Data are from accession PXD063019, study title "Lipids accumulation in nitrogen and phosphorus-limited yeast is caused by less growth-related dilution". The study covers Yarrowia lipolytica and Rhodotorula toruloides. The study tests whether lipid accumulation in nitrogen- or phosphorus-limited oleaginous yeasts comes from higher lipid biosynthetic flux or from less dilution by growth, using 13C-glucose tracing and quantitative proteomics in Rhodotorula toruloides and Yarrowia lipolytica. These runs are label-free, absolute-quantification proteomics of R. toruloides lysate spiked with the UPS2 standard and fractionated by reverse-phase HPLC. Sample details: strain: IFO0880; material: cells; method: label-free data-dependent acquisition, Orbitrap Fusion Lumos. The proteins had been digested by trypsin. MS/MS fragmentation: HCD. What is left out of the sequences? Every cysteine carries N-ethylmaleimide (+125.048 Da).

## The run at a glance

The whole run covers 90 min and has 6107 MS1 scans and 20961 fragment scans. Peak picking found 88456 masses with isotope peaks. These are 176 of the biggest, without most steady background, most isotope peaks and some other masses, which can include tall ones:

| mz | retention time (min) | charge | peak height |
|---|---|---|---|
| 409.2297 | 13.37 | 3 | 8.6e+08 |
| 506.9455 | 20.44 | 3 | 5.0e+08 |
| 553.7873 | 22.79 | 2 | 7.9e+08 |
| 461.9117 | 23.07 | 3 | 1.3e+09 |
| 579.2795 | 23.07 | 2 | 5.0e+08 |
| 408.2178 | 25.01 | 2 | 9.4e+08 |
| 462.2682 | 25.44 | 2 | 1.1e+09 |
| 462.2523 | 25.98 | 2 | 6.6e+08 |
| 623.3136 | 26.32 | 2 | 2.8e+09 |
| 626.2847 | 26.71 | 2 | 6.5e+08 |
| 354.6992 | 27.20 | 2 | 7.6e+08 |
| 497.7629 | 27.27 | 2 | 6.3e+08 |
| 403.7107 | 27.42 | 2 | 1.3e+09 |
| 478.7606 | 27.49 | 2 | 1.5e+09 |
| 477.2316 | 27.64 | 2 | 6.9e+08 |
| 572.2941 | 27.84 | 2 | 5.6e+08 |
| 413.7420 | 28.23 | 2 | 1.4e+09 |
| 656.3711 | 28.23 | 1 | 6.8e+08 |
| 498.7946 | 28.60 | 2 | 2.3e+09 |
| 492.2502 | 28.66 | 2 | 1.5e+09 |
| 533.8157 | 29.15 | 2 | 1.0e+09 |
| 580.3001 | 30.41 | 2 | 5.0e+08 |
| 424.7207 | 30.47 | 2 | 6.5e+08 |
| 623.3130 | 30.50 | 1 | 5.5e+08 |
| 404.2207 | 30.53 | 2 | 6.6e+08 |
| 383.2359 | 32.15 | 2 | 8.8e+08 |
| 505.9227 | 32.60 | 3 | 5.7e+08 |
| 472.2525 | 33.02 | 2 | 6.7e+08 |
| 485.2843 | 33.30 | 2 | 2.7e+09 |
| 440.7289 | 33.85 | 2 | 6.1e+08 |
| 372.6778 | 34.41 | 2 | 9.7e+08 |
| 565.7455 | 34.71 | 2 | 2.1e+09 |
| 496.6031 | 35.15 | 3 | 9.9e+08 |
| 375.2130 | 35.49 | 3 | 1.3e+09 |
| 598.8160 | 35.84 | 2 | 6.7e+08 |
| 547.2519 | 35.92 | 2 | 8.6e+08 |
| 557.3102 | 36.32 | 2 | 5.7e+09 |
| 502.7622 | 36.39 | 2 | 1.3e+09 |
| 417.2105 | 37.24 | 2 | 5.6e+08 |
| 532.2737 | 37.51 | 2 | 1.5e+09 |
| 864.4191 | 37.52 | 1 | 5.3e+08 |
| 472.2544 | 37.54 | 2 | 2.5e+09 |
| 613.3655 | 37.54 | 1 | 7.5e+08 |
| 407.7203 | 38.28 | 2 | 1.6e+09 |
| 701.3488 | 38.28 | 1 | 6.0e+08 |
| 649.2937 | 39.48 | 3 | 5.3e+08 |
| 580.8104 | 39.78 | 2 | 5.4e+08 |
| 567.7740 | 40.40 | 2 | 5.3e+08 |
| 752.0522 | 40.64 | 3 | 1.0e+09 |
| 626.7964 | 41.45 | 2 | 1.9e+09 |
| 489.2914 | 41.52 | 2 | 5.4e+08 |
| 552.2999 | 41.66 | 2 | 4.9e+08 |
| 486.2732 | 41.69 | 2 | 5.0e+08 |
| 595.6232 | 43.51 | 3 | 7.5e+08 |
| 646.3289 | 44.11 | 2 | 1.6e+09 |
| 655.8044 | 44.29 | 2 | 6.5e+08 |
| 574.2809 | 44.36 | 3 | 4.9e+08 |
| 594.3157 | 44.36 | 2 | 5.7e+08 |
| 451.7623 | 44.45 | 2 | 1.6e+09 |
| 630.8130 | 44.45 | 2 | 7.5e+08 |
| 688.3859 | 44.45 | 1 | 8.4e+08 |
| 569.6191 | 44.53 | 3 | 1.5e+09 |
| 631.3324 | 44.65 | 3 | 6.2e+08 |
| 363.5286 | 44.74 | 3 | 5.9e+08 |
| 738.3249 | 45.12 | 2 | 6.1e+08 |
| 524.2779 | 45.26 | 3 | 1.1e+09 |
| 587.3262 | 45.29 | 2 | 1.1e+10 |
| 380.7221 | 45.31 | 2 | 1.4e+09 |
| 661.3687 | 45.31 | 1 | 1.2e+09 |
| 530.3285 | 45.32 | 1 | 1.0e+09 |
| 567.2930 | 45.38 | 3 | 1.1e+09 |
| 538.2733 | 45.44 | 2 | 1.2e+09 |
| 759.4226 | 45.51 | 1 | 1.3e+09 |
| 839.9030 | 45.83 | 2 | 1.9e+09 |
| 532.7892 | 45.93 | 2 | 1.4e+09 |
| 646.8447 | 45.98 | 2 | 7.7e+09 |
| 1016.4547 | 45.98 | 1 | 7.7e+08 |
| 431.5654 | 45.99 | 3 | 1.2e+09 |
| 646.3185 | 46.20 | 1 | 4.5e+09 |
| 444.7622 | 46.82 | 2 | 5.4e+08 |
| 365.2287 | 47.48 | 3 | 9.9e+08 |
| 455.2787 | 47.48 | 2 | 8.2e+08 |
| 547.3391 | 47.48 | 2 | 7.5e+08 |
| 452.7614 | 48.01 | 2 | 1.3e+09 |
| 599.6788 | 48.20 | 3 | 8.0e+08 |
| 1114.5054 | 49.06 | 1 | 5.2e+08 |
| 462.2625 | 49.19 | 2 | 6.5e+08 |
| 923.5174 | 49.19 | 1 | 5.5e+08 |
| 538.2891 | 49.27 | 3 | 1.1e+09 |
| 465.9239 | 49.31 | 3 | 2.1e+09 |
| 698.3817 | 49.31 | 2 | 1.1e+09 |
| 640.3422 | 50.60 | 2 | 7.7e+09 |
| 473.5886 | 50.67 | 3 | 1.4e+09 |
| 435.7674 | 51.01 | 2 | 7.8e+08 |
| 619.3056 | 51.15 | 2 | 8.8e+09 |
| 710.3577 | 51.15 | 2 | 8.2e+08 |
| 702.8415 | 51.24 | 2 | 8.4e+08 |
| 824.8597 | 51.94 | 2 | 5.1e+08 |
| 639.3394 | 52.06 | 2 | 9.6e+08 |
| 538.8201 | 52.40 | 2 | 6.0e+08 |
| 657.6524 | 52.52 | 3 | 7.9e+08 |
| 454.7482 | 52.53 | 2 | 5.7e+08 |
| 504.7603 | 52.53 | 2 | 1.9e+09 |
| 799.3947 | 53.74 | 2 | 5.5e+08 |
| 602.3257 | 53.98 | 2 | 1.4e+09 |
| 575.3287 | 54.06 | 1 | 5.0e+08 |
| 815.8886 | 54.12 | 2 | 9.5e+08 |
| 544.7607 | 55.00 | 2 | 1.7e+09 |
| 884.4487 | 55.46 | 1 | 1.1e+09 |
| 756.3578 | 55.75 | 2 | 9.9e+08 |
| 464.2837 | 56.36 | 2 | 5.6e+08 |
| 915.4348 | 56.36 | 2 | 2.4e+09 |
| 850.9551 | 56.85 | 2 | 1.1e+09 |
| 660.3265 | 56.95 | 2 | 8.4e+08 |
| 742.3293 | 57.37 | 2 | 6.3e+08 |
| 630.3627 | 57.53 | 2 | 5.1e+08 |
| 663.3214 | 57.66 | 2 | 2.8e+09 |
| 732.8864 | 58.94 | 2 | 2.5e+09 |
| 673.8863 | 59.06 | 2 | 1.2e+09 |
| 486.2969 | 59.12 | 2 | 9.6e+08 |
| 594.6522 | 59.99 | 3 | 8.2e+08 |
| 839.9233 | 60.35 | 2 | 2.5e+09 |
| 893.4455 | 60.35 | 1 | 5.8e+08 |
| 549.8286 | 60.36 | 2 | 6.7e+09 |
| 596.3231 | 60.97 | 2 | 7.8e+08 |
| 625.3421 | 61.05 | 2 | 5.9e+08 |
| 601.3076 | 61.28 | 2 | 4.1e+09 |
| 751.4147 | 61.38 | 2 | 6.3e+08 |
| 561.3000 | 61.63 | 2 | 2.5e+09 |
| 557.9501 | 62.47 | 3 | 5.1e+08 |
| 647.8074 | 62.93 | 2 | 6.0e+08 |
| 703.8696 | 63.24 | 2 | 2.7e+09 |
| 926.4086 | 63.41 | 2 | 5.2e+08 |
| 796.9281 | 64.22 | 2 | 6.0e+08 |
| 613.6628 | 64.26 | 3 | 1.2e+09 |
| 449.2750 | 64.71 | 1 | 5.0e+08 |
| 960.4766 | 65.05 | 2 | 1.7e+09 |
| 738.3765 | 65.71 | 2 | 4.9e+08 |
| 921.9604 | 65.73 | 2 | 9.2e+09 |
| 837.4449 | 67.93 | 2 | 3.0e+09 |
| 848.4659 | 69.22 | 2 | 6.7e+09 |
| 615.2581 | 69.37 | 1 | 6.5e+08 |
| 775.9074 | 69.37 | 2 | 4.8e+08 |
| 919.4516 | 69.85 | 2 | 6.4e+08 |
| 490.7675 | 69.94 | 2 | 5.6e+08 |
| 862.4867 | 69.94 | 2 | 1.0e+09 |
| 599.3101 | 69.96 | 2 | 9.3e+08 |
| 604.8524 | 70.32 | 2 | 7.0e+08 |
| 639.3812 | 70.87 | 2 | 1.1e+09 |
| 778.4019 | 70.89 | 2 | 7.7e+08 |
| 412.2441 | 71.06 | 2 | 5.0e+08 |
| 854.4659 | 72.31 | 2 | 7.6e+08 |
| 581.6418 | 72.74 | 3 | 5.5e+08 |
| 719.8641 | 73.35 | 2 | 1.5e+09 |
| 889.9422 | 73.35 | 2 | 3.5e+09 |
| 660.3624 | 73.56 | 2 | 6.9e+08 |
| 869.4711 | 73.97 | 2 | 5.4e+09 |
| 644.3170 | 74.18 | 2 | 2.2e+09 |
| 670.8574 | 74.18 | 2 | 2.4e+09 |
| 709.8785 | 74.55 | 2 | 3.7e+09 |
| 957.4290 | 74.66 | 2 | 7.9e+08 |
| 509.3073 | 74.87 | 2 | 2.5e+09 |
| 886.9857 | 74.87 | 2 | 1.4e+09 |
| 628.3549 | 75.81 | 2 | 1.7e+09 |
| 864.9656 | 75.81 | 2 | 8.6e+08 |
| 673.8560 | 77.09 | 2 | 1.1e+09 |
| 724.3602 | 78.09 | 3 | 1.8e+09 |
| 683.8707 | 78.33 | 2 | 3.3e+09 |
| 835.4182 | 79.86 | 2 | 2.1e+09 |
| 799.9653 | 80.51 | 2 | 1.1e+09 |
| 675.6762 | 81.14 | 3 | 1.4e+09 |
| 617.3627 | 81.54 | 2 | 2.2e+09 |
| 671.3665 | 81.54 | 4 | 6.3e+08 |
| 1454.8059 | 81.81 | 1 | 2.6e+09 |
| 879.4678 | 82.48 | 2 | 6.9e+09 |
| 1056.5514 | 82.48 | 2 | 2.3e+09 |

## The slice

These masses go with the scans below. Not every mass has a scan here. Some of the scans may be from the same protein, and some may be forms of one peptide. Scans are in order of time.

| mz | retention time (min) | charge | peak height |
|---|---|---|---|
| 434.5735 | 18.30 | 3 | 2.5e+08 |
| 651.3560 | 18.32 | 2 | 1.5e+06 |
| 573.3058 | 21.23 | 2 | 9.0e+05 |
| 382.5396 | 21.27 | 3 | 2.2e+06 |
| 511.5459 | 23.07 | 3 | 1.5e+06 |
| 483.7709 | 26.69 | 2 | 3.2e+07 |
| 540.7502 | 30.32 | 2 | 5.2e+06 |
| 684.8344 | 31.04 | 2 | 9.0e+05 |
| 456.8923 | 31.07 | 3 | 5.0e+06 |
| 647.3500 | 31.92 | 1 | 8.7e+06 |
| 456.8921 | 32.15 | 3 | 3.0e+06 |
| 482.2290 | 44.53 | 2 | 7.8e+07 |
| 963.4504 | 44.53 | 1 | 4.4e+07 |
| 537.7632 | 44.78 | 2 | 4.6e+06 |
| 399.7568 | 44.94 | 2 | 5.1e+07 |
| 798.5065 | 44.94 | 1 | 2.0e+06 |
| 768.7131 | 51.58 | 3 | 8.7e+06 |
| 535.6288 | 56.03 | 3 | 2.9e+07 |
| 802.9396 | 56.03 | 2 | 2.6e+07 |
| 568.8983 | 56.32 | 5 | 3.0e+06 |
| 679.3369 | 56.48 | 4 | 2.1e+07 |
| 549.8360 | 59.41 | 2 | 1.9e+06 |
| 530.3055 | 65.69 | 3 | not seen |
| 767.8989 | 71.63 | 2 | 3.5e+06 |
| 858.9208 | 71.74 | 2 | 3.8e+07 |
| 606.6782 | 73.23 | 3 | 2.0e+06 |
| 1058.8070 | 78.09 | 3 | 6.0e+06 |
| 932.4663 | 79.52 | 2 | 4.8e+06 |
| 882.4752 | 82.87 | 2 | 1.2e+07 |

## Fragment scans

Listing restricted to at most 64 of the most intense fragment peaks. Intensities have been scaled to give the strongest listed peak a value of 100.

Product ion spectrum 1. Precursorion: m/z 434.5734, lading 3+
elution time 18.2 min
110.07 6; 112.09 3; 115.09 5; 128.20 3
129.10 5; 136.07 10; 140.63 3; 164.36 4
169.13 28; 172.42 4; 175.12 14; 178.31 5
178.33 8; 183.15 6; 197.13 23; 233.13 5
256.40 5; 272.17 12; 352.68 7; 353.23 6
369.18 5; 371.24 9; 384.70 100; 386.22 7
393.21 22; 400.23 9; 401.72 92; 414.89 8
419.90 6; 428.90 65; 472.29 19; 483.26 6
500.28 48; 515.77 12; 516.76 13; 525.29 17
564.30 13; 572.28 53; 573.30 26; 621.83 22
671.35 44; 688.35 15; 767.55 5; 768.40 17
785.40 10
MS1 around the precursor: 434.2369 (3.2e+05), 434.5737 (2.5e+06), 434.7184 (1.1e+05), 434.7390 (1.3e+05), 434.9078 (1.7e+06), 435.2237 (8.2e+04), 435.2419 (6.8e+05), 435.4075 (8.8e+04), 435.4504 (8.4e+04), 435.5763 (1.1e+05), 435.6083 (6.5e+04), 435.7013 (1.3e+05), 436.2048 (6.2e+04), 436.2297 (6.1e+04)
Peak assignments: {"175.12": "y1+", "272.17": "y2+", "386.22": "y3+", "401.72": "y6++", "516.76": "y8++", "573.30": "y9++", "371.24": "b3+", "500.28": "b4+", "515.77": "b8++", "564.30": "b9++", "525.29": "y4-NH3+", "688.35": "y5-NH3+", "785.40": "y6-NH3+", "393.21": "y6-NH3++", "353.23": "b3-H2O+", "483.26": "b4-NH3+", "472.29": "a4+", "428.90": "prec-NH3+++", "112.09": "immonium R-NH3", "136.07": "immonium Y"}
Peptide: RLTEPYRNPR [almost certain]
Source protein: Glutamate synthase [NADH] (FGENESH: predicted gene_8.25, A0A0K3CF34)
Probably mixed in: VPVGDQPR/2 at m/z 434.24, with b2+ 197.13, y3+ 400.23, y5+ 572.28, y6+ 671.35, y7+ 768.40

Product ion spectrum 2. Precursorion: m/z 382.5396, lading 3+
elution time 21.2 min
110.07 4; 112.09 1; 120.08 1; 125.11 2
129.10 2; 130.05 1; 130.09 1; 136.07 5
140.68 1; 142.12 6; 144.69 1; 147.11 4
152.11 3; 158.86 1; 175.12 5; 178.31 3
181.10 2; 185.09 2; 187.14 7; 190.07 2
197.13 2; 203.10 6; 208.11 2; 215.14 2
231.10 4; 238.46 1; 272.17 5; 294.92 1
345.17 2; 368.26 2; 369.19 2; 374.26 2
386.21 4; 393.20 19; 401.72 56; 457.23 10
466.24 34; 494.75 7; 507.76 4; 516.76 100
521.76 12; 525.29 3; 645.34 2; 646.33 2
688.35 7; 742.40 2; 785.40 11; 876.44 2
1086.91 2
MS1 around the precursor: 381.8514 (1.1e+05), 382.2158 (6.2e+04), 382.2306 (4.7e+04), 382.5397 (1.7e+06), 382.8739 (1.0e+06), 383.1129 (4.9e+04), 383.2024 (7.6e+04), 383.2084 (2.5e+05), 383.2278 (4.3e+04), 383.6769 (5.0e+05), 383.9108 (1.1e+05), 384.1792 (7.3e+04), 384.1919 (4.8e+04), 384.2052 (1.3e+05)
Compared with scan 1, this peptide measures about 156.10 Da lighter. The peaks in common include that scan's y1+, y2+, y3+, y6++ and y8++. Shifted by that mass: scan 1's b3+ to 215.14 (b2+ here).
Peak assignments: {"175.12": "y1+", "272.17": "y2+", "386.21": "y3+", "401.72": "y6++", "466.24": "y7++", "516.76": "y8++", "215.14": "b2+", "369.19": "y3-NH3+", "525.29": "y4-NH3+", "688.35": "y5-NH3+", "785.40": "y6-NH3+", "393.20": "y6-NH3++", "457.23": "y7-H2O++", "507.76": "y8-H2O++", "197.13": "b2-H2O+", "187.14": "a2+", "203.10": "internal TE-CO", "231.10": "internal TE", "112.09": "immonium R-NH3", "136.07": "immonium Y"}
Peptide: LTEPYRNPR [highly likely]
Source protein: Glutamate synthase [NADH] (FGENESH: predicted gene_8.25, A0A0K3CF34)

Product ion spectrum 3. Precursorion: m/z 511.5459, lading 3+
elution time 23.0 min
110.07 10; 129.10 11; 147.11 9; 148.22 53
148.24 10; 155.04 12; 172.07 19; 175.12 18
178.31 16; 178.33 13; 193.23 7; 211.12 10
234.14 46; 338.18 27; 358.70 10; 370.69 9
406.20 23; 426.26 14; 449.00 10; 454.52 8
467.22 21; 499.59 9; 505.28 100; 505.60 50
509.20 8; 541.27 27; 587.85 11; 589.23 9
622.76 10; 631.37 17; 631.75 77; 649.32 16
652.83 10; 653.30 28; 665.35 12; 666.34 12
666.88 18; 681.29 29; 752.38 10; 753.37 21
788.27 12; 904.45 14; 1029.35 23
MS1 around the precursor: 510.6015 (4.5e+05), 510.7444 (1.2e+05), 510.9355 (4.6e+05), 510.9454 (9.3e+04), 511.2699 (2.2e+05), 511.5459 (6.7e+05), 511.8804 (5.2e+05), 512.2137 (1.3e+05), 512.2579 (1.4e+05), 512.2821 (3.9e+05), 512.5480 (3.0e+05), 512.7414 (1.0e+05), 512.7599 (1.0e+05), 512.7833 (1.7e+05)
Peak assignments: no assignments
Peptide: none found

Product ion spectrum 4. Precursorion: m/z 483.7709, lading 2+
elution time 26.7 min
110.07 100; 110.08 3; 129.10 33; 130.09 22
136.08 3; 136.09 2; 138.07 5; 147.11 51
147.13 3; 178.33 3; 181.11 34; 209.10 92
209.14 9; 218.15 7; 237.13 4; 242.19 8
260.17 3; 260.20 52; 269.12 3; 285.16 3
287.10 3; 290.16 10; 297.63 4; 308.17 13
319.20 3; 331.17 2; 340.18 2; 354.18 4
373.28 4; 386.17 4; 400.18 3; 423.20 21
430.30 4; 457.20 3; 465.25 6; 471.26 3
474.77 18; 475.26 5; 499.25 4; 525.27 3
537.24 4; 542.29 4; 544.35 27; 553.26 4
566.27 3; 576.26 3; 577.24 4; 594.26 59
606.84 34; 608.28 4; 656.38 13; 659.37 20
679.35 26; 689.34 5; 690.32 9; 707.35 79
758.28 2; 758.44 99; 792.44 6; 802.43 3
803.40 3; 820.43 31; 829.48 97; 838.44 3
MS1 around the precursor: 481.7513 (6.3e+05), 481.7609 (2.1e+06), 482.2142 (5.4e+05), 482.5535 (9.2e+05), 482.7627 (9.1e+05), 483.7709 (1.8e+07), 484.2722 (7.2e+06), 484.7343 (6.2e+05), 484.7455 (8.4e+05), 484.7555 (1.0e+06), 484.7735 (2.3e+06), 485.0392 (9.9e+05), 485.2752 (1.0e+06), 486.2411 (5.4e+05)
Peak assignments: {"147.11": "y1+", "260.20": "y2+", "373.28": "y3+", "430.30": "y4+", "544.35": "y5+", "659.37": "y6+", "758.44": "y7+", "829.48": "y8+", "209.10": "b2+", "308.17": "b3+", "423.20": "b4+", "537.24": "b5+", "269.12": "b5++", "594.26": "b6+", "297.63": "b6++", "707.35": "b7+", "354.18": "b7++", "820.43": "b8+", "129.10": "y1-H2O+", "130.09": "y1-NH3+", "242.19": "y2-H2O+", "290.16": "b3-H2O+", "576.26": "b6-H2O+", "577.24": "b6-NH3+", "689.34": "b7-H2O+", "690.32": "b7-NH3+", "802.43": "b8-H2O+", "803.40": "b8-NH3+", "181.11": "a2+", "566.27": "a6+", "679.35": "a7+", "792.44": "a8+", "474.77": "prec-H2O++", "475.26": "prec-NH3++", "285.16": "internal NGI", "287.10": "internal DNG", "386.17": "internal VDNG", "400.18": "internal AVDN", "110.07": "immonium H"}
Peptide: HAVDNGILK [almost certain]
Source protein: Glutamate synthase [NADH] (FGENESH: predicted gene_8.25, A0A0K3CF34)

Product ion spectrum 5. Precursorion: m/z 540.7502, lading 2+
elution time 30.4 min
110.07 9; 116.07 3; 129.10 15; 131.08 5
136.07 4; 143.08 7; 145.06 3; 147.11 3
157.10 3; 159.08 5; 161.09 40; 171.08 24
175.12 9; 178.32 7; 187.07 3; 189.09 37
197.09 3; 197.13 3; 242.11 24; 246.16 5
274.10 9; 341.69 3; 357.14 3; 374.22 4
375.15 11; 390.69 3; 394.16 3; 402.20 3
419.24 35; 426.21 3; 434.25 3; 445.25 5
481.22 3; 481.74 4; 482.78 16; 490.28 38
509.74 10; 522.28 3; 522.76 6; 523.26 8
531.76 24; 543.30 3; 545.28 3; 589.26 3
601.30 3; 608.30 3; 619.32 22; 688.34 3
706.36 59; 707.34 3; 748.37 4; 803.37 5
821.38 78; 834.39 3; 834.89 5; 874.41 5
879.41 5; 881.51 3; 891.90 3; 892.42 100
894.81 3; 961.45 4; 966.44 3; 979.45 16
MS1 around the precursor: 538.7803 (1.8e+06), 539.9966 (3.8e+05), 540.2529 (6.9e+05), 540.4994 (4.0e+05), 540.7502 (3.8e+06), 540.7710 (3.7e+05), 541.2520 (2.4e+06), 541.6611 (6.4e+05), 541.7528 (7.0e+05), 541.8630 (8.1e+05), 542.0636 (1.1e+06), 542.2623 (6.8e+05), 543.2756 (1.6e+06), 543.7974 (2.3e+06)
Peak assignments: {"175.12": "y1+", "419.24": "y3+", "490.28": "y4+", "619.32": "y5+", "706.36": "y6+", "821.38": "y7+", "892.42": "y8+", "979.45": "y9+", "189.09": "b2+", "375.15": "b4+", "688.34": "y6-H2O+", "803.37": "y7-H2O+", "874.41": "y8-H2O+", "171.08": "b2-H2O+", "242.11": "b3-H2O+", "357.14": "b4-H2O+", "161.09": "a2+", "131.08": "internal SA-CO", "159.08": "internal SA", "187.07": "internal AD", "274.10": "internal SAD"}
Peptide: TSADSEAPFR [almost certain]
Source protein: Proteophosphoglycan 5 (AAT19DRAFT_14114, A0A2T0AAR9)

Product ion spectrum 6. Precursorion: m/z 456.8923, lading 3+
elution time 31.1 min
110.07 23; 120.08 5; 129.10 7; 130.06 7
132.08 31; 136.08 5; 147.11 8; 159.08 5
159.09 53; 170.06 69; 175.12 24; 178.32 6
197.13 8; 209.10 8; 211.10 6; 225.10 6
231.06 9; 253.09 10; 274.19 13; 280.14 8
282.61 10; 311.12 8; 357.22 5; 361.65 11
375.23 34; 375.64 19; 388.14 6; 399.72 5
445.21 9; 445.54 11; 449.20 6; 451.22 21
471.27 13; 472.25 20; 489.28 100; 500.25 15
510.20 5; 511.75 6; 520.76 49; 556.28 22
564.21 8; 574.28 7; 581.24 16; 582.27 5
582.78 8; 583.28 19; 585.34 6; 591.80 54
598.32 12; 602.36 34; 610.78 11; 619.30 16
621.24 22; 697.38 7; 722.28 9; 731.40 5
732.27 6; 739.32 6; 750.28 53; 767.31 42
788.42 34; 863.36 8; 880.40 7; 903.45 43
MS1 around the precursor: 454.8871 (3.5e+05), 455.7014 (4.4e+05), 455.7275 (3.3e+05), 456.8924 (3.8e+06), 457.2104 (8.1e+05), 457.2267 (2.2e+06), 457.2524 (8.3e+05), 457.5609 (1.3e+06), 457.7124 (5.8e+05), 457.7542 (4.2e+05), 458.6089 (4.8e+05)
Peak assignments: {"175.12": "y1+", "274.19": "y2+", "375.23": "y3+", "489.28": "y4+", "602.36": "y5+", "731.40": "y6+", "788.42": "y7+", "903.45": "y8+", "520.76": "y9++", "556.28": "y10++", "591.80": "y11++", "767.31": "b7+", "880.40": "b8+", "357.22": "y3-H2O+", "471.27": "y4-H2O+", "472.25": "y4-NH3+", "585.34": "y5-NH3+", "511.75": "y9-H2O++", "582.78": "y11-H2O++", "282.61": "b5-NH3++", "621.24": "b6-NH3+", "311.12": "b6-NH3++", "750.28": "b7-NH3+", "375.64": "b7-NH3++", "863.36": "b8-NH3+", "739.32": "a7+", "451.22": "prec-NH3+++", "209.10": "internal AH", "225.10": "internal HN(+0.98)-CO", "253.09": "internal HN(+0.98)", "280.14": "internal AAH", "110.07": "immonium H", "159.09": "immonium W"}
Peptide: WAAHN(+0.98)GEINTVR [almost certain]
Source protein: Glutamate synthase [NADH] (FGENESH: predicted gene_8.25, A0A0K3CF34)

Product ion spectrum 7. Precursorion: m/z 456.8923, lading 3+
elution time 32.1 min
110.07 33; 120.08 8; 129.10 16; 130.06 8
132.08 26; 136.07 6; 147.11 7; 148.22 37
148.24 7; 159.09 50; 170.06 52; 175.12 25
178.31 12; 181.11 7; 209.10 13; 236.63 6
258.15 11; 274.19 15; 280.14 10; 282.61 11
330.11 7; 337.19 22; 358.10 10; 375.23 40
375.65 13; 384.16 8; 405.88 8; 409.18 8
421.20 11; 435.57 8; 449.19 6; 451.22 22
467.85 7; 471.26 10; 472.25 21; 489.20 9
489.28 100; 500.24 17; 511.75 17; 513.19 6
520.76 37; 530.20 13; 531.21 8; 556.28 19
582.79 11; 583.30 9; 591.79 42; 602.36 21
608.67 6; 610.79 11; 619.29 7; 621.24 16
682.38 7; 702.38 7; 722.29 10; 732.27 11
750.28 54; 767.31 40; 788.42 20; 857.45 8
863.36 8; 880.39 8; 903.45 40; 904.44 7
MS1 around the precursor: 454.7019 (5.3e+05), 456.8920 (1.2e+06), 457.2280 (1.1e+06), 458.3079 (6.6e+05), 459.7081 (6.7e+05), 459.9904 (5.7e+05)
Same precursor as scan 6. Shared peaks include scan 6's y3+, y4+, y5+, y7+, y8+, y9++, y10++ and y11++.
Peak assignments: {"175.12": "y1+", "274.19": "y2+", "375.23": "y3+", "489.28": "y4+", "602.36": "y5+", "788.42": "y7+", "903.45": "y8+", "520.76": "y9++", "556.28": "y10++", "591.79": "y11++", "767.31": "b7+", "384.16": "b7++", "880.39": "b8+", "471.26": "y4-H2O+", "472.25": "y4-NH3+", "236.63": "y4-NH3++", "511.75": "y9-H2O++", "582.79": "y11-H2O++", "282.61": "b5-NH3++", "621.24": "b6-NH3+", "750.28": "b7-NH3+", "375.65": "b7-NH3++", "863.36": "b8-NH3+", "489.20": "b9-NH3++", "451.22": "prec-NH3+++", "181.11": "internal AH-CO", "209.10": "internal AH", "280.14": "internal AAH", "110.07": "immonium H", "159.09": "immonium W"}
Peptide: WAAHN(+0.98)GEINTVR [almost certain]
Source protein: Glutamate synthase [NADH] (FGENESH: predicted gene_8.25, A0A0K3CF34)

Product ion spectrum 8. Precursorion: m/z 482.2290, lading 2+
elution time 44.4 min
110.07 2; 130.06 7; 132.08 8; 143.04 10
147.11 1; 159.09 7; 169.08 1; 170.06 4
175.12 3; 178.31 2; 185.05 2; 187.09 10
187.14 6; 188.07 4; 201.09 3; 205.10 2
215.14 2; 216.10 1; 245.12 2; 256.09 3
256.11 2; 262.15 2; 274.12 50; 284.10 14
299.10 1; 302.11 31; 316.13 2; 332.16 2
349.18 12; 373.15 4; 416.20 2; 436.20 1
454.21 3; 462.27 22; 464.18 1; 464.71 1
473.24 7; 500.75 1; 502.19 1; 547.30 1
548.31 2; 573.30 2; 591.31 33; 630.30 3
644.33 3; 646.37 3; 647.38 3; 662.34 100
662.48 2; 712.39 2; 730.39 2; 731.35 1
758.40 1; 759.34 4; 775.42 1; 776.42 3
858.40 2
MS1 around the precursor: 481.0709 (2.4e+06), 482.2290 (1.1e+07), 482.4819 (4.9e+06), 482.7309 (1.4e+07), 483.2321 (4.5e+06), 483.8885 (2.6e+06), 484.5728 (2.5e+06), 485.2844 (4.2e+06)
Peak assignments: {"175.12": "y1+", "262.15": "y2+", "349.18": "y3+", "462.27": "y4+", "591.31": "y5+", "662.34": "y6+", "302.11": "b2+", "373.15": "b3+", "502.19": "b4+", "245.12": "y2-NH3+", "332.16": "y3-NH3+", "573.30": "y5-H2O+", "644.33": "y6-H2O+", "416.20": "y7-NH3++", "284.10": "b2-H2O+", "274.12": "a2+", "201.09": "internal AE", "159.09": "immonium W"}
Peptide: DWAELSSR [almost certain]
Source protein: Glutamate synthase [NADH] (FGENESH: predicted gene_8.25, A0A0K3CF34)

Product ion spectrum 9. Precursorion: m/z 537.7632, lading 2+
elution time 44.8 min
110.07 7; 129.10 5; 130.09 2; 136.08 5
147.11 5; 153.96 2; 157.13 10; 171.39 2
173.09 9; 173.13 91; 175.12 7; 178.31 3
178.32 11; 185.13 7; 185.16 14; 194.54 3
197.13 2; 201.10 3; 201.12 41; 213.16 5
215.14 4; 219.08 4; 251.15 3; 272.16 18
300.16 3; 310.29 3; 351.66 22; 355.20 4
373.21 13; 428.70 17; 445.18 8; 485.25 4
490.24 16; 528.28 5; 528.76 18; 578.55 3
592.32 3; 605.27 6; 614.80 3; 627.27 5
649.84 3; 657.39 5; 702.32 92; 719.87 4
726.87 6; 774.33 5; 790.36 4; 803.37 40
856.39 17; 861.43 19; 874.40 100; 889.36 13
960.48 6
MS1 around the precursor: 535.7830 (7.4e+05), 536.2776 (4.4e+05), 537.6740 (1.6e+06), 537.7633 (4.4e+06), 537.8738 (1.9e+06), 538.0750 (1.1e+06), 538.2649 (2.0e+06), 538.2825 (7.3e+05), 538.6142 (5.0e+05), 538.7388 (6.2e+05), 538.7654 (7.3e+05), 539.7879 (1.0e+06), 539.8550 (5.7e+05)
Peak assignments: {"175.12": "y1+", "490.24": "y3+", "605.27": "y4+", "702.32": "y5+", "351.66": "y5++", "803.37": "y6+", "874.40": "y7+", "201.12": "b2+", "272.16": "b3+", "373.21": "b4+", "856.39": "y7-H2O+", "428.70": "y7-H2O++", "485.25": "y8-H2O++", "355.20": "b4-H2O+", "173.13": "a2+", "528.76": "prec-H2O++", "173.09": "internal AT"}
Peptide: SLATPDWER [almost certain]
Source protein: Superkiller protein 3 (AAT19DRAFT_10385, A0A2T0A0J2)
Probably mixed in: ALDFCHSR/2 at m/z 537.24, with b2+ 185.13, b3+ 300.16, y4+ 627.27, y5+ 774.33, y6+ 889.36

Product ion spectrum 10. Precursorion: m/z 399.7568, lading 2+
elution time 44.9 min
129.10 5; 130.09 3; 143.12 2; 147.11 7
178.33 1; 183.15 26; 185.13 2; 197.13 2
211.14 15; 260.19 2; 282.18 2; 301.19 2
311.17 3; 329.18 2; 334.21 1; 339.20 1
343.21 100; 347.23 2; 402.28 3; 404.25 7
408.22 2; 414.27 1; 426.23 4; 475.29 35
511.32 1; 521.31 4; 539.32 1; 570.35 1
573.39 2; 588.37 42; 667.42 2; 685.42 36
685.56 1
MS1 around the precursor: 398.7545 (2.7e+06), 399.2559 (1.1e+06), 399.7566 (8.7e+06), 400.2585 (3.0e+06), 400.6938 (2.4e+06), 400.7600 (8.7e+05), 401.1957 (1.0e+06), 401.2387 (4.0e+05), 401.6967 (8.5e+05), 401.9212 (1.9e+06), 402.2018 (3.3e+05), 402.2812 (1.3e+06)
Peak assignments: {"147.11": "y1+", "260.19": "y2+", "347.23": "y3+", "404.25": "y4+", "475.29": "y5+", "588.37": "y6+", "685.42": "y7+", "343.21": "y7++", "211.14": "b2+", "539.32": "b6+", "129.10": "y1-H2O+", "130.09": "y1-NH3+", "570.35": "y6-H2O+", "667.42": "y7-H2O+", "334.21": "y7-H2O++", "521.31": "b6-H2O+", "183.15": "a2+", "511.32": "a6+", "185.13": "internal LA", "282.18": "internal PLA", "329.18": "internal LAGS", "339.20": "internal PLAG", "426.23": "internal PLAGS"}
Peptide: LPLAGSIK [almost certain]
Source protein: Glutamate synthase [NADH] (FGENESH: predicted gene_8.25, A0A0K3CF34)

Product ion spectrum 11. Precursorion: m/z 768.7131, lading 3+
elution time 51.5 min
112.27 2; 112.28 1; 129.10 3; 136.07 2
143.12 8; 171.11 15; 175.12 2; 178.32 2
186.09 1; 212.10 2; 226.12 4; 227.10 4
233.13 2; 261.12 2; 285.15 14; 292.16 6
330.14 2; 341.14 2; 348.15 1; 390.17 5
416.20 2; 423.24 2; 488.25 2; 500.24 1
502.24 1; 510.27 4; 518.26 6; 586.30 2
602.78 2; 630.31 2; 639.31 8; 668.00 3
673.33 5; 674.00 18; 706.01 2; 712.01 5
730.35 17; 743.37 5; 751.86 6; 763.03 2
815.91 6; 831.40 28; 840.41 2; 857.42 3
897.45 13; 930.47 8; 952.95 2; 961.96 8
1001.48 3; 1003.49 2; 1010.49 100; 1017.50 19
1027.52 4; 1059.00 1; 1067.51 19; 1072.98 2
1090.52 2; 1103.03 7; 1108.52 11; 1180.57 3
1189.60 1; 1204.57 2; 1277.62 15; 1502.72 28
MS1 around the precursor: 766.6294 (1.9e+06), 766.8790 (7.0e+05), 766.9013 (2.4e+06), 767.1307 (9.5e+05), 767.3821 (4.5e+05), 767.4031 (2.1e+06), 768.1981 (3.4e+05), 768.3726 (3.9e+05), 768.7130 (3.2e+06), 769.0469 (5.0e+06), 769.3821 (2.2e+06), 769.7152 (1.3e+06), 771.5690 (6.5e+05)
Peak assignments: {"175.12": "y1+", "423.24": "y3+", "510.27": "y4+", "673.33": "y5+", "730.35": "y6+", "831.40": "y7+", "416.20": "y7++", "930.47": "y8+", "1017.50": "y9+", "1180.57": "y10+", "1277.62": "y11+", "639.31": "y11++", "1502.72": "y13+", "751.86": "y13++", "815.91": "y14++", "897.45": "y15++", "961.96": "y16++", "1010.49": "y17++", "674.00": "y17+++", "1067.51": "y18++", "712.01": "y18+++", "1103.03": "y19++", "171.11": "b2+", "285.15": "b3+", "1027.52": "b9+", "500.24": "y9-H2O++", "630.31": "y11-H2O++", "952.95": "y16-H2O++", "1001.48": "y17-H2O++", "1059.00": "y18-NH3++", "143.12": "a2+", "763.03": "prec-NH3+++", "186.09": "internal AN", "212.10": "internal NP", "226.12": "internal PQ", "227.10": "internal PE", "233.13": "internal PY-CO", "261.12": "internal PY", "292.16": "internal YK", "330.14": "internal PYS-H2O", "341.14": "internal NPE", "348.15": "internal PYS", "390.17": "internal PEY", "518.26": "internal PEYK", "743.37": "internal PEYKPQ", "136.07": "immonium Y"}
Peptide: VANPEYKPQPYSVTGYSTFR [almost certain]
Source protein: RHTO0S24e00892g1_1 (RHTO0S_24e00892g, A0A061BQ67)

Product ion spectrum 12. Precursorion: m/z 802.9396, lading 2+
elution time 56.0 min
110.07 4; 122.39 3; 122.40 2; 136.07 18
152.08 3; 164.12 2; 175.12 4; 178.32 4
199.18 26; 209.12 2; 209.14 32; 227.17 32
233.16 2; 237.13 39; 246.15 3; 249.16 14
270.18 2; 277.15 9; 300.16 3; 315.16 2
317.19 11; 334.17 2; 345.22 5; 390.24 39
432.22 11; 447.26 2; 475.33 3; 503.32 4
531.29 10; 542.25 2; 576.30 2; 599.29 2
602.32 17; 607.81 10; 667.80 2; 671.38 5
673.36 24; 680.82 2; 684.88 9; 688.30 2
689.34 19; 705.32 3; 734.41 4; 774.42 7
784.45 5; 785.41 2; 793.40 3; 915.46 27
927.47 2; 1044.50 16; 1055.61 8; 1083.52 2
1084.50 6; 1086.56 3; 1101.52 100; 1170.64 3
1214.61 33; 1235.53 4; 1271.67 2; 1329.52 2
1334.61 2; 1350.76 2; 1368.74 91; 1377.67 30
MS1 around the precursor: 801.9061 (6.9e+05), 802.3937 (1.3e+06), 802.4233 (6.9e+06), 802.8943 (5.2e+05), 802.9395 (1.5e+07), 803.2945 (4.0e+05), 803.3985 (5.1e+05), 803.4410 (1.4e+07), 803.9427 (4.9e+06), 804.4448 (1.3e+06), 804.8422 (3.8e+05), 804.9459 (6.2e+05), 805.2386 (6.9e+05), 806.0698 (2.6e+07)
Peak assignments: {"175.12": "y1+", "671.38": "y7+", "1055.61": "y11+", "1170.64": "y12+", "1368.74": "y14+", "684.88": "y14++", "734.41": "y15++", "237.13": "b2+", "209.14": "a2+", "110.07": "immonium H"}
Peptide: HVPTDGTILGPAALSR [highly likely]
Source protein: Glutamate synthase [NADH] (FGENESH: predicted gene_8.25, A0A0K3CF34)

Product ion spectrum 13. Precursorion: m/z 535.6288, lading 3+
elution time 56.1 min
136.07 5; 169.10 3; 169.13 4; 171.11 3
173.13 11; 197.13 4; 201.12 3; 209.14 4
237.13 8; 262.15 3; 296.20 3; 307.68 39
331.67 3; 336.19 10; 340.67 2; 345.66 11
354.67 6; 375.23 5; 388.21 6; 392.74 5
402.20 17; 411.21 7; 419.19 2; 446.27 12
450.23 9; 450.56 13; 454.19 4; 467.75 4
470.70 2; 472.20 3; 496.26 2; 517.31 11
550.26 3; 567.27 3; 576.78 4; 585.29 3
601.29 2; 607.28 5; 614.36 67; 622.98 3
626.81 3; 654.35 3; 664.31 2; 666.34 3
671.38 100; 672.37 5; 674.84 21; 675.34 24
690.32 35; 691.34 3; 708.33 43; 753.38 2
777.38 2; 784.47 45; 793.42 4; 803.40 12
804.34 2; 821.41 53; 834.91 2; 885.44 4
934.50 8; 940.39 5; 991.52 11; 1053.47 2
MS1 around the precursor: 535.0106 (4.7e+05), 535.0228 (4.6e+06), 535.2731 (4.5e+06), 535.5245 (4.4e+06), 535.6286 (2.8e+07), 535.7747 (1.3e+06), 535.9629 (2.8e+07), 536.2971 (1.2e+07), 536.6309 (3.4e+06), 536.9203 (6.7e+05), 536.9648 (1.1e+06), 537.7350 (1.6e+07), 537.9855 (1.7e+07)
Peak assignments: {"262.15": "y2+", "375.23": "y3+", "446.27": "y4+", "517.31": "y5+", "614.36": "y6+", "307.68": "y6++", "671.38": "y7+", "336.19": "y7++", "784.47": "y8+", "392.74": "y8++", "237.13": "b2+", "550.26": "b5+", "607.28": "b6+", "708.33": "b7+", "354.67": "b7++", "821.41": "b8+", "411.21": "b8++", "934.50": "b9+", "467.75": "b9++", "991.52": "b10+", "496.26": "b10++", "672.37": "b14++", "690.32": "b7-H2O+", "345.66": "b7-H2O++", "803.40": "b8-H2O+", "402.20": "b8-H2O++", "209.14": "a2+", "793.42": "a8+", "169.10": "internal PA", "169.13": "internal VP-CO", "171.11": "internal LG", "173.13": "internal LS-CO", "197.13": "internal VP", "201.12": "internal LS", "472.20": "internal PTDGT", "585.29": "internal PTDGTI"}
Peptide: HVPTDGTILGPAALSR [almost certain]
Source protein: Glutamate synthase [NADH] (FGENESH: predicted gene_8.25, A0A0K3CF34)

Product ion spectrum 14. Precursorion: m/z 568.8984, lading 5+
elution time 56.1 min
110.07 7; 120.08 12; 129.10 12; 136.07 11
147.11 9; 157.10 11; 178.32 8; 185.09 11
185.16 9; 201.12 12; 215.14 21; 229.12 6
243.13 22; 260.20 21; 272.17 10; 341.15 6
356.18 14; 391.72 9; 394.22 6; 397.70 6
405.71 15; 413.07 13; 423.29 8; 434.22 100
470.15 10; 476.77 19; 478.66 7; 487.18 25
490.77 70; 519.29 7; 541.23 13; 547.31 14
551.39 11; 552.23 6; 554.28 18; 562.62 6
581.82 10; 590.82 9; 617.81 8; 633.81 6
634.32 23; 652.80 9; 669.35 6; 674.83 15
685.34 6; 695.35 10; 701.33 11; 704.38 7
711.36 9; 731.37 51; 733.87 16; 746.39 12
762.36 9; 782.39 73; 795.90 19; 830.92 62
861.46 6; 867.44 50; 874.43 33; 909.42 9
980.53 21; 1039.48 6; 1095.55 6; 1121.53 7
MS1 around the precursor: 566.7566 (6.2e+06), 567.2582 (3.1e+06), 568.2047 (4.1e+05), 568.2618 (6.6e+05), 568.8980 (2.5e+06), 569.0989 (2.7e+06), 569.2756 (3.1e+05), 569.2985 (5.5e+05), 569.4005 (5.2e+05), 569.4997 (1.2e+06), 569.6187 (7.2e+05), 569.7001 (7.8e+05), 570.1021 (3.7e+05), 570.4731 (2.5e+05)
Peak assignments: {"147.11": "y1+", "260.20": "y2+", "704.38": "y6+", "1095.55": "y9+", "685.34": "y11++", "733.87": "y12++", "782.39": "y13++", "830.92": "y14++", "554.28": "y14+++", "874.43": "y15++", "711.36": "b7+", "356.18": "b7++", "405.71": "b8++", "867.44": "b9+", "434.22": "b9++", "980.53": "b10+", "490.77": "b10++", "547.31": "b11++", "590.82": "b12++", "394.22": "b12+++", "129.10": "y1-H2O+", "581.82": "b12-H2O++", "157.10": "internal GV", "185.09": "internal SP", "201.12": "internal IS", "215.14": "internal IE-CO", "229.12": "internal DI", "243.13": "internal IE", "110.07": "immonium H", "136.07": "immonium Y"}
Peptide: TRHSTAGVGLISPPPHHDIYSIEDLK [almost certain]
Source protein: Glutamate synthase [NADH] (FGENESH: predicted gene_8.25, A0A0K3CF34)

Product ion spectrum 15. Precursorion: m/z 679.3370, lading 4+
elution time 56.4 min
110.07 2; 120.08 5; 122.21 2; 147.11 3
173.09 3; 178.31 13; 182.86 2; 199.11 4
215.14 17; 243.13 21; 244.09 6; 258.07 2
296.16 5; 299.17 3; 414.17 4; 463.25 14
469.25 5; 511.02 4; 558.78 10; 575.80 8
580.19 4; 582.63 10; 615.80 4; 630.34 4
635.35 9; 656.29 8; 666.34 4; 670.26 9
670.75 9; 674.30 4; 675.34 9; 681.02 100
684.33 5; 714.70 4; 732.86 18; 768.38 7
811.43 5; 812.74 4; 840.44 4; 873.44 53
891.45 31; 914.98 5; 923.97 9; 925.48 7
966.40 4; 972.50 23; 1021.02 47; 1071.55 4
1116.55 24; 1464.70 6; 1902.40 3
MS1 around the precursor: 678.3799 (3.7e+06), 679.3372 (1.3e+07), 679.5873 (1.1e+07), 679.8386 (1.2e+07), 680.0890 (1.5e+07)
Peak assignments: {"891.45": "y7+", "1116.55": "y9+", "558.78": "y9++", "615.80": "y10++", "684.33": "y11++", "1464.70": "y12+", "732.86": "y12++", "768.38": "y13++", "873.44": "y15++", "582.63": "y15+++", "923.97": "y16++", "972.50": "y17++", "1021.02": "y18++", "681.02": "y18+++", "1071.55": "y19++", "714.70": "y19+++", "243.13": "b2+", "674.30": "b7+", "296.16": "b3-H2O+", "656.29": "b7-H2O+", "215.14": "a2+", "199.11": "internal TP", "244.09": "internal AGD", "110.07": "immonium H", "120.08": "immonium F"}
Peptide: IEAGDSTPPTPLAPHNPQPSFHFTR [almost certain]
Source protein: Uncharacterized protein (AAT19DRAFT_14568, A0A2T0A877)

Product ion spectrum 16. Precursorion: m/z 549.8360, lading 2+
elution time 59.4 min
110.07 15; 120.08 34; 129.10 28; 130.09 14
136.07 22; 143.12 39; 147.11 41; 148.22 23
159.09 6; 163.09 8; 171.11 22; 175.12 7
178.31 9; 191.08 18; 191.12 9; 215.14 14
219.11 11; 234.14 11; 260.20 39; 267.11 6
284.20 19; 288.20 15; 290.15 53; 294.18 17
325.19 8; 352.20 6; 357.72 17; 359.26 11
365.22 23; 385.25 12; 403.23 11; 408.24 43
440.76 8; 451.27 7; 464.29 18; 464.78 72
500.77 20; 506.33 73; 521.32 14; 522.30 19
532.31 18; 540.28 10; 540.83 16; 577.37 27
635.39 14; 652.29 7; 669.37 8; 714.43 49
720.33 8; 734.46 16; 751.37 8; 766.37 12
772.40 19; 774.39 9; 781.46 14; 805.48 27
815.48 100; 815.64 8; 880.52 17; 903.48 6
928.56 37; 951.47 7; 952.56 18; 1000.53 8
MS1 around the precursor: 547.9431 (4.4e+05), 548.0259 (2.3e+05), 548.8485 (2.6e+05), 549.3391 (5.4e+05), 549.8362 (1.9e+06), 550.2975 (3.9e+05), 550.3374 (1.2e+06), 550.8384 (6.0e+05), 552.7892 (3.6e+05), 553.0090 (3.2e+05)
Peak assignments: {"147.11": "y1+", "294.18": "y2+", "365.22": "y3+", "464.29": "y4+", "577.37": "y5+", "714.43": "y6+", "357.72": "y6++", "815.48": "y7+", "408.24": "y7++", "928.56": "y8+", "464.78": "y8++", "521.32": "y9++", "171.11": "b2+", "284.20": "b3+", "385.25": "b4+", "522.30": "b5+", "635.39": "b6+", "734.46": "b7+", "952.56": "b9+", "129.10": "y1-H2O+", "130.09": "y1-NH3+", "143.12": "a2+", "540.83": "prec-H2O++", "191.12": "internal AF-CO", "215.14": "internal IT", "219.11": "internal AF", "352.20": "internal ITH", "451.27": "internal THIV", "110.07": "immonium H", "120.08": "immonium F"}
Peptide: GLITHIVAFK [almost certain]
Source protein: Stress responsive A/B barrel domain containing protein (Rt10032_c11g4496, A0A511KJE2)

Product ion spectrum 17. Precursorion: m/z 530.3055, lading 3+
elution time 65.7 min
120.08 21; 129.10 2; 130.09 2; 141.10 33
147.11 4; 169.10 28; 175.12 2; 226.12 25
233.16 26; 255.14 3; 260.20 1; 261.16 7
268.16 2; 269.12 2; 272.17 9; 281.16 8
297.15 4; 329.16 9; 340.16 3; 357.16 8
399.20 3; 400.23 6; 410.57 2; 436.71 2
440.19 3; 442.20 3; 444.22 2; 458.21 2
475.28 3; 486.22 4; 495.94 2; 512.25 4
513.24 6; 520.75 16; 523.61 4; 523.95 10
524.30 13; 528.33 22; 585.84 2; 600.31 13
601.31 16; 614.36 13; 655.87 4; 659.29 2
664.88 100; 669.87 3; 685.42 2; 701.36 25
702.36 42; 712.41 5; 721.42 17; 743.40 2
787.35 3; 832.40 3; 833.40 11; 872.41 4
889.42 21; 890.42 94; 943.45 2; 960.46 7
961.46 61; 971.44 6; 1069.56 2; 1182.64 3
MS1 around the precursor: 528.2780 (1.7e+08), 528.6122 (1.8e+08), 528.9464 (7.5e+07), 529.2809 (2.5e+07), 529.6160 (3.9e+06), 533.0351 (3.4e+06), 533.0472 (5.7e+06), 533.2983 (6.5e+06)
Against scan 10, the neutral mass is about 790.40 Da heavier. Recurring here: scan 10's y1+, y2+, y5+ and y7+.
Peak assignments: {"147.11": "y1+", "260.20": "y2+", "475.28": "y5+", "685.42": "y7+", "528.33": "y10++", "585.84": "y11++", "614.36": "y12++", "664.88": "y13++", "721.42": "y14++", "261.16": "b2+", "129.10": "y1-H2O+", "130.09": "y1-NH3+", "655.87": "y13-H2O++", "712.41": "y14-H2O++", "233.16": "a2+", "524.30": "prec-H2O+++", "120.08": "immonium F"}
Peptide: FLTGDTRLPLAGSIK [almost certain]
Source protein: Glutamate synthase [NADH] (FGENESH: predicted gene_8.25, A0A0K3CF34)

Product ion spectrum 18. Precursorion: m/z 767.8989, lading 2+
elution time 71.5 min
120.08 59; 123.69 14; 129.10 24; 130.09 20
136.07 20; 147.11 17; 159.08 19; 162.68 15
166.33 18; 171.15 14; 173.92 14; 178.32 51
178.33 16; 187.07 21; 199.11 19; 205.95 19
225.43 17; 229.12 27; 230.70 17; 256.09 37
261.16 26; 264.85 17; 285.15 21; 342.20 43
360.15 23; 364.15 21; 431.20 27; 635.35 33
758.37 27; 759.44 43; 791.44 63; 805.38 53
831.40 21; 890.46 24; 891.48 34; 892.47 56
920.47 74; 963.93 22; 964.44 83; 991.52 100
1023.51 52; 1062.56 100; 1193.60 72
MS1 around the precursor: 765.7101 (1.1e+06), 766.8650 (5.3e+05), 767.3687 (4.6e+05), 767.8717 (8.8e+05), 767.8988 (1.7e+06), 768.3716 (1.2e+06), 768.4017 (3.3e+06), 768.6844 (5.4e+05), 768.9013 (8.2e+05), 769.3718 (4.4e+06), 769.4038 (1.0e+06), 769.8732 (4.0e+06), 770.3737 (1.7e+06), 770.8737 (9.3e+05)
Peak assignments: {"147.11": "y1+", "261.16": "y2+", "635.35": "y5+", "791.44": "y7+", "920.47": "y8+", "991.52": "y9+", "1062.56": "y10+", "1193.60": "y11+", "229.12": "b2+", "342.20": "b3+", "129.10": "y1-H2O+", "130.09": "y1-NH3+", "159.08": "internal EG-CO", "187.07": "internal EG", "285.15": "internal GVQ", "431.20": "internal DLMA", "120.08": "immonium F"}
Peptide: IDLMAAEGVQFVNK [almost certain]
Source protein: Glutamate synthase [NADH] (FGENESH: predicted gene_8.25, A0A0K3CF34)

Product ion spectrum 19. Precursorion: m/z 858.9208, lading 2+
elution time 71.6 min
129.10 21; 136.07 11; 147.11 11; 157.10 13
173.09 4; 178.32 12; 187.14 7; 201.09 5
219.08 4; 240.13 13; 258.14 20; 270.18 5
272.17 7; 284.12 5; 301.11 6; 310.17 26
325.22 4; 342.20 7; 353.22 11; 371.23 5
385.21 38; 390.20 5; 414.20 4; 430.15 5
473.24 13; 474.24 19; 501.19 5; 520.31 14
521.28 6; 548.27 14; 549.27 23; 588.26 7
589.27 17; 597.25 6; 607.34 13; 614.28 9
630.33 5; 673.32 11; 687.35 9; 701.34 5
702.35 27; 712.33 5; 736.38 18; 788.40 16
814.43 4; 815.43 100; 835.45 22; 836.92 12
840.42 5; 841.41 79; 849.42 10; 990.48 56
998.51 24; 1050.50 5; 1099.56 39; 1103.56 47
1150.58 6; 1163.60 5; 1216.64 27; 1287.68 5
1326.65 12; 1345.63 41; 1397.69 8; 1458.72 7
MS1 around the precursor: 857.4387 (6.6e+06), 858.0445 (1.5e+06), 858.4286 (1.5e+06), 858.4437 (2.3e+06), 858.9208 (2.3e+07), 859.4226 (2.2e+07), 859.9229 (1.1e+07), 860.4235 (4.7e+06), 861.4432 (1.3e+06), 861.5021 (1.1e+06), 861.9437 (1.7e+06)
Peak assignments: {"272.17": "y2+", "630.33": "y5+", "687.35": "y6+", "788.40": "y7+", "990.48": "y9+", "1103.56": "y10+", "1216.64": "y11+", "1287.68": "y12+", "201.09": "b2+", "430.15": "b4+", "501.19": "b5+", "614.28": "b6+", "597.25": "b6-NH3+", "173.09": "a2+", "301.11": "internal NDA"}
Peptide: AENDALIMATGATWPR [almost certain]
Source protein: Glutamate synthase [NADH] (FGENESH: predicted gene_8.25, A0A0K3CF34)

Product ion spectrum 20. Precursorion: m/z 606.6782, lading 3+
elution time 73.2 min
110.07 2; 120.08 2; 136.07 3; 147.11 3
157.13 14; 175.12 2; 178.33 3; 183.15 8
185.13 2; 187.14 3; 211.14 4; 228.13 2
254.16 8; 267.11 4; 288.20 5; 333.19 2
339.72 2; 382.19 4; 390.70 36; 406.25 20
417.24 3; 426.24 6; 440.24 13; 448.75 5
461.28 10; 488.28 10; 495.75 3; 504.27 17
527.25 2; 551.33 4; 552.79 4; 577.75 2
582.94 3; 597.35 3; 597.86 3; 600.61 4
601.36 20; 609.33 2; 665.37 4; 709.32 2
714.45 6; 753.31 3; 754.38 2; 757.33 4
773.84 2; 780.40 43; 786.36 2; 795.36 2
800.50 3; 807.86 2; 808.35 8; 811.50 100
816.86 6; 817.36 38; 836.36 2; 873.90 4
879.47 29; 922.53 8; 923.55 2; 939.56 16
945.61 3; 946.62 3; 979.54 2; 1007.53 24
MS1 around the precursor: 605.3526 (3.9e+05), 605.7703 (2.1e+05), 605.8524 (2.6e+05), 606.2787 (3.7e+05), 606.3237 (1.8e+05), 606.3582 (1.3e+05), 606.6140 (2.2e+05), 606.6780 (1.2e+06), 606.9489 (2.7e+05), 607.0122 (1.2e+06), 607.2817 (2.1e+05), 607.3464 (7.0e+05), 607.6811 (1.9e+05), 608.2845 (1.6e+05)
Peak assignments: {"175.12": "y1+", "288.20": "y2+", "417.24": "y3+", "488.28": "y4+", "601.36": "y5+", "714.45": "y6+", "811.50": "y7+", "406.25": "y7++", "939.56": "y8+", "254.16": "b2+", "551.33": "b5+", "665.37": "b6+", "333.19": "b6++", "780.40": "b7+", "390.70": "b7++", "879.47": "b8+", "440.24": "b8++", "1007.53": "b9+", "504.27": "b9++", "552.79": "b10++", "609.33": "b11++", "922.53": "y8-NH3+", "461.28": "y8-H2O++", "382.19": "b7-NH3++", "495.75": "b9-NH3++", "157.13": "internal LA-CO", "183.15": "internal PI-CO", "185.13": "internal LA", "211.14": "internal PI", "228.13": "internal IN", "527.25": "internal PSIND"}
Peptide: PRPSINDVQPILAELR [almost certain]
Source protein: RHTO0S04e08196g1_1 (RHTO0S_04e08196g, A0A061AQ72)

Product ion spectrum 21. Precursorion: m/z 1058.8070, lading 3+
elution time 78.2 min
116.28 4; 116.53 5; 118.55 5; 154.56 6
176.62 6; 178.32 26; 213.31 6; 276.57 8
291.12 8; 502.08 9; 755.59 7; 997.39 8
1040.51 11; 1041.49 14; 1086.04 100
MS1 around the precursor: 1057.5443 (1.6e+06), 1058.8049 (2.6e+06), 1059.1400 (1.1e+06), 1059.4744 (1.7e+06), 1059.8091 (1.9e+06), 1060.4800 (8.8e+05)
Peak assignments: no assignments
Peptide: no confident match

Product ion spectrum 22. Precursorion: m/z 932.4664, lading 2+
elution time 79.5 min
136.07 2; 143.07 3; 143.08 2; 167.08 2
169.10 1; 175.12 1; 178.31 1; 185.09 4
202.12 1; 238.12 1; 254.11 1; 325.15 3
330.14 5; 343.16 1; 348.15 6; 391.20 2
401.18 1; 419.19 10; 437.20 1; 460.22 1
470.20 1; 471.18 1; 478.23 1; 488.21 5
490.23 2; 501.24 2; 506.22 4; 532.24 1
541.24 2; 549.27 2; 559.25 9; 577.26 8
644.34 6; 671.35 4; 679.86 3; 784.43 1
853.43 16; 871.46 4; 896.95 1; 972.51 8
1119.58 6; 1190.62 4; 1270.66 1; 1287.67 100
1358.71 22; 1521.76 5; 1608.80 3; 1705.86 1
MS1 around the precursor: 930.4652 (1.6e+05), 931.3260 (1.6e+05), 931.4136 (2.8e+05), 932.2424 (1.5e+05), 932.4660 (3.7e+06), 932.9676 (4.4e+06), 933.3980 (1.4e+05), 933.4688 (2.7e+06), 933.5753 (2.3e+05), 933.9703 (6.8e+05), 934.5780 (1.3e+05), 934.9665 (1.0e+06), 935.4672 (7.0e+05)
Peak assignments: {"175.12": "y1+", "501.24": "y3+", "671.35": "y5+", "784.43": "y6+", "871.46": "y7+", "972.51": "y8+", "1119.58": "y9+", "1190.62": "y10+", "1287.67": "y11+", "644.34": "y11++", "1358.71": "y12+", "679.86": "y12++", "1521.76": "y13+", "1608.80": "y14+", "1705.86": "y15+", "853.43": "y15++", "896.95": "y16++", "343.16": "b4+", "506.22": "b5+", "577.26": "b6+", "1270.66": "y11-NH3+", "238.12": "b3-H2O+", "325.15": "b4-H2O+", "488.21": "b5-H2O+", "559.25": "b6-H2O+", "478.23": "a5+", "549.27": "a6+", "167.08": "internal SP-H2O", "169.10": "internal AP", "185.09": "internal SP", "330.14": "internal PSY-H2O", "348.15": "internal PSY", "419.19": "internal PSYA", "136.07": "immonium Y"}
Peptide: ASPSYAPAFTSLGLYYR [about even] or ASPSYAPAFTSLGIYYR [less likely]
The sequence fits with Ile and with Leu.
Source protein: Superkiller protein 3 (AAT19DRAFT_10385, A0A2T0A0J2)

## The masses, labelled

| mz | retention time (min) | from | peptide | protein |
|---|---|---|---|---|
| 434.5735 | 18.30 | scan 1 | RLTEPYRNPR | Glutamate synthase [NADH] (A0A0K3CF34) |
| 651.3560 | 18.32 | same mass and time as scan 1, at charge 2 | RLTEPYRNPR | Glutamate synthase [NADH] (A0A0K3CF34) |
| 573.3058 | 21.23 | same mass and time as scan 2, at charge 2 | LTEPYRNPR | Glutamate synthase [NADH] (A0A0K3CF34) |
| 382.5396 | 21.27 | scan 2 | LTEPYRNPR | Glutamate synthase [NADH] (A0A0K3CF34) |
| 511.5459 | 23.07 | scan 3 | unlabelled | - |
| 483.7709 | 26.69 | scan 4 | HAVDNGILK | Glutamate synthase [NADH] (A0A0K3CF34) |
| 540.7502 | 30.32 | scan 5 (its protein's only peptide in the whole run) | TSADSEAPFR | Proteophosphoglycan 5 (A0A2T0AAR9) (rests on one peptide) |
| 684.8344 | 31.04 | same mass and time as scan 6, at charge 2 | WAAHN(+0.98)GEINTVR | Glutamate synthase [NADH] (A0A0K3CF34) |
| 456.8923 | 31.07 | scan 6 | WAAHN(+0.98)GEINTVR | Glutamate synthase [NADH] (A0A0K3CF34) |
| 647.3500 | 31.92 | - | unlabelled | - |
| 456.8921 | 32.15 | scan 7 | WAAHN(+0.98)GEINTVR | Glutamate synthase [NADH] (A0A0K3CF34) |
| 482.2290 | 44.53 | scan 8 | DWAELSSR | Glutamate synthase [NADH] (A0A0K3CF34) |
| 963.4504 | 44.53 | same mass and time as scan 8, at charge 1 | DWAELSSR | Glutamate synthase [NADH] (A0A0K3CF34) |
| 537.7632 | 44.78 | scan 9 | SLATPDWER | Superkiller protein 3 (A0A2T0A0J2) |
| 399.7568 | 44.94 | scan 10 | LPLAGSIK | Glutamate synthase [NADH] (A0A0K3CF34) |
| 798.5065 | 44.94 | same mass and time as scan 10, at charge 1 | LPLAGSIK | Glutamate synthase [NADH] (A0A0K3CF34) |
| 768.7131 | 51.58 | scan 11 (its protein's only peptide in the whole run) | VANPEYKPQPYSVTGYSTFR | RHTO0S24e00892g1_1 (A0A061BQ67) (rests on one peptide) |
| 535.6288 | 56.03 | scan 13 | HVPTDGTILGPAALSR | Glutamate synthase [NADH] (A0A0K3CF34) |
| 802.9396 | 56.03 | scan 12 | HVPTDGTILGPAALSR | Glutamate synthase [NADH] (A0A0K3CF34) |
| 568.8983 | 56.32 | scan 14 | TRHSTAGVGLISPPPHHDIYSIEDLK | Glutamate synthase [NADH] (A0A0K3CF34) |
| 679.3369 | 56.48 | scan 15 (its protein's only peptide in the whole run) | IEAGDSTPPTPLAPHNPQPSFHFTR | Uncharacterized protein (A0A2T0A877) (rests on one peptide) |
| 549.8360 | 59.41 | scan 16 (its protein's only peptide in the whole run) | GLITHIVAFK | Stress responsive A/B barrel domain containing protein (A0A511KJE2) (rests on one peptide) |
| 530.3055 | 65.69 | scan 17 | FLTGDTRLPLAGSIK | Glutamate synthase [NADH] (A0A0K3CF34) |
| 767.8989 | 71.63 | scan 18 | IDLMAAEGVQFVNK | Glutamate synthase [NADH] (A0A0K3CF34) |
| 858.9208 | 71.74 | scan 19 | AENDALIMATGATWPR | Glutamate synthase [NADH] (A0A0K3CF34) |
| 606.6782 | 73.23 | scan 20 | PRPSINDVQPILAELR | RHTO0S04e08196g1_1 (A0A061AQ72) |
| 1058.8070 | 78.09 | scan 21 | unlabelled | - |
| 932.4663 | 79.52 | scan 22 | ASPSYAPAFTSLGLYYR (I or L uncertain) | Superkiller protein 3 (A0A2T0A0J2) |
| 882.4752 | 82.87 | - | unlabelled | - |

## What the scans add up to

- Scans 1, 2, 4, 6, 7, 8, 10, 12, 13, 14, 17, 18 and 19: 11 peptides of Glutamate synthase [NADH] (FGENESH: predicted gene_8.25, A0A0K3CF34). These scans cover residues 195-210, 323-334, 805-813, 1069-1094, 1663-1672, 1677-1684, 1853-1866, 1880-1895 and 2130-2144 of its 2169 residues.
- Scans 9 and 22: 2 peptides of Superkiller protein 3 (AAT19DRAFT_10385, A0A2T0A0J2). These scans cover residues 685-710 of its 1571 residues.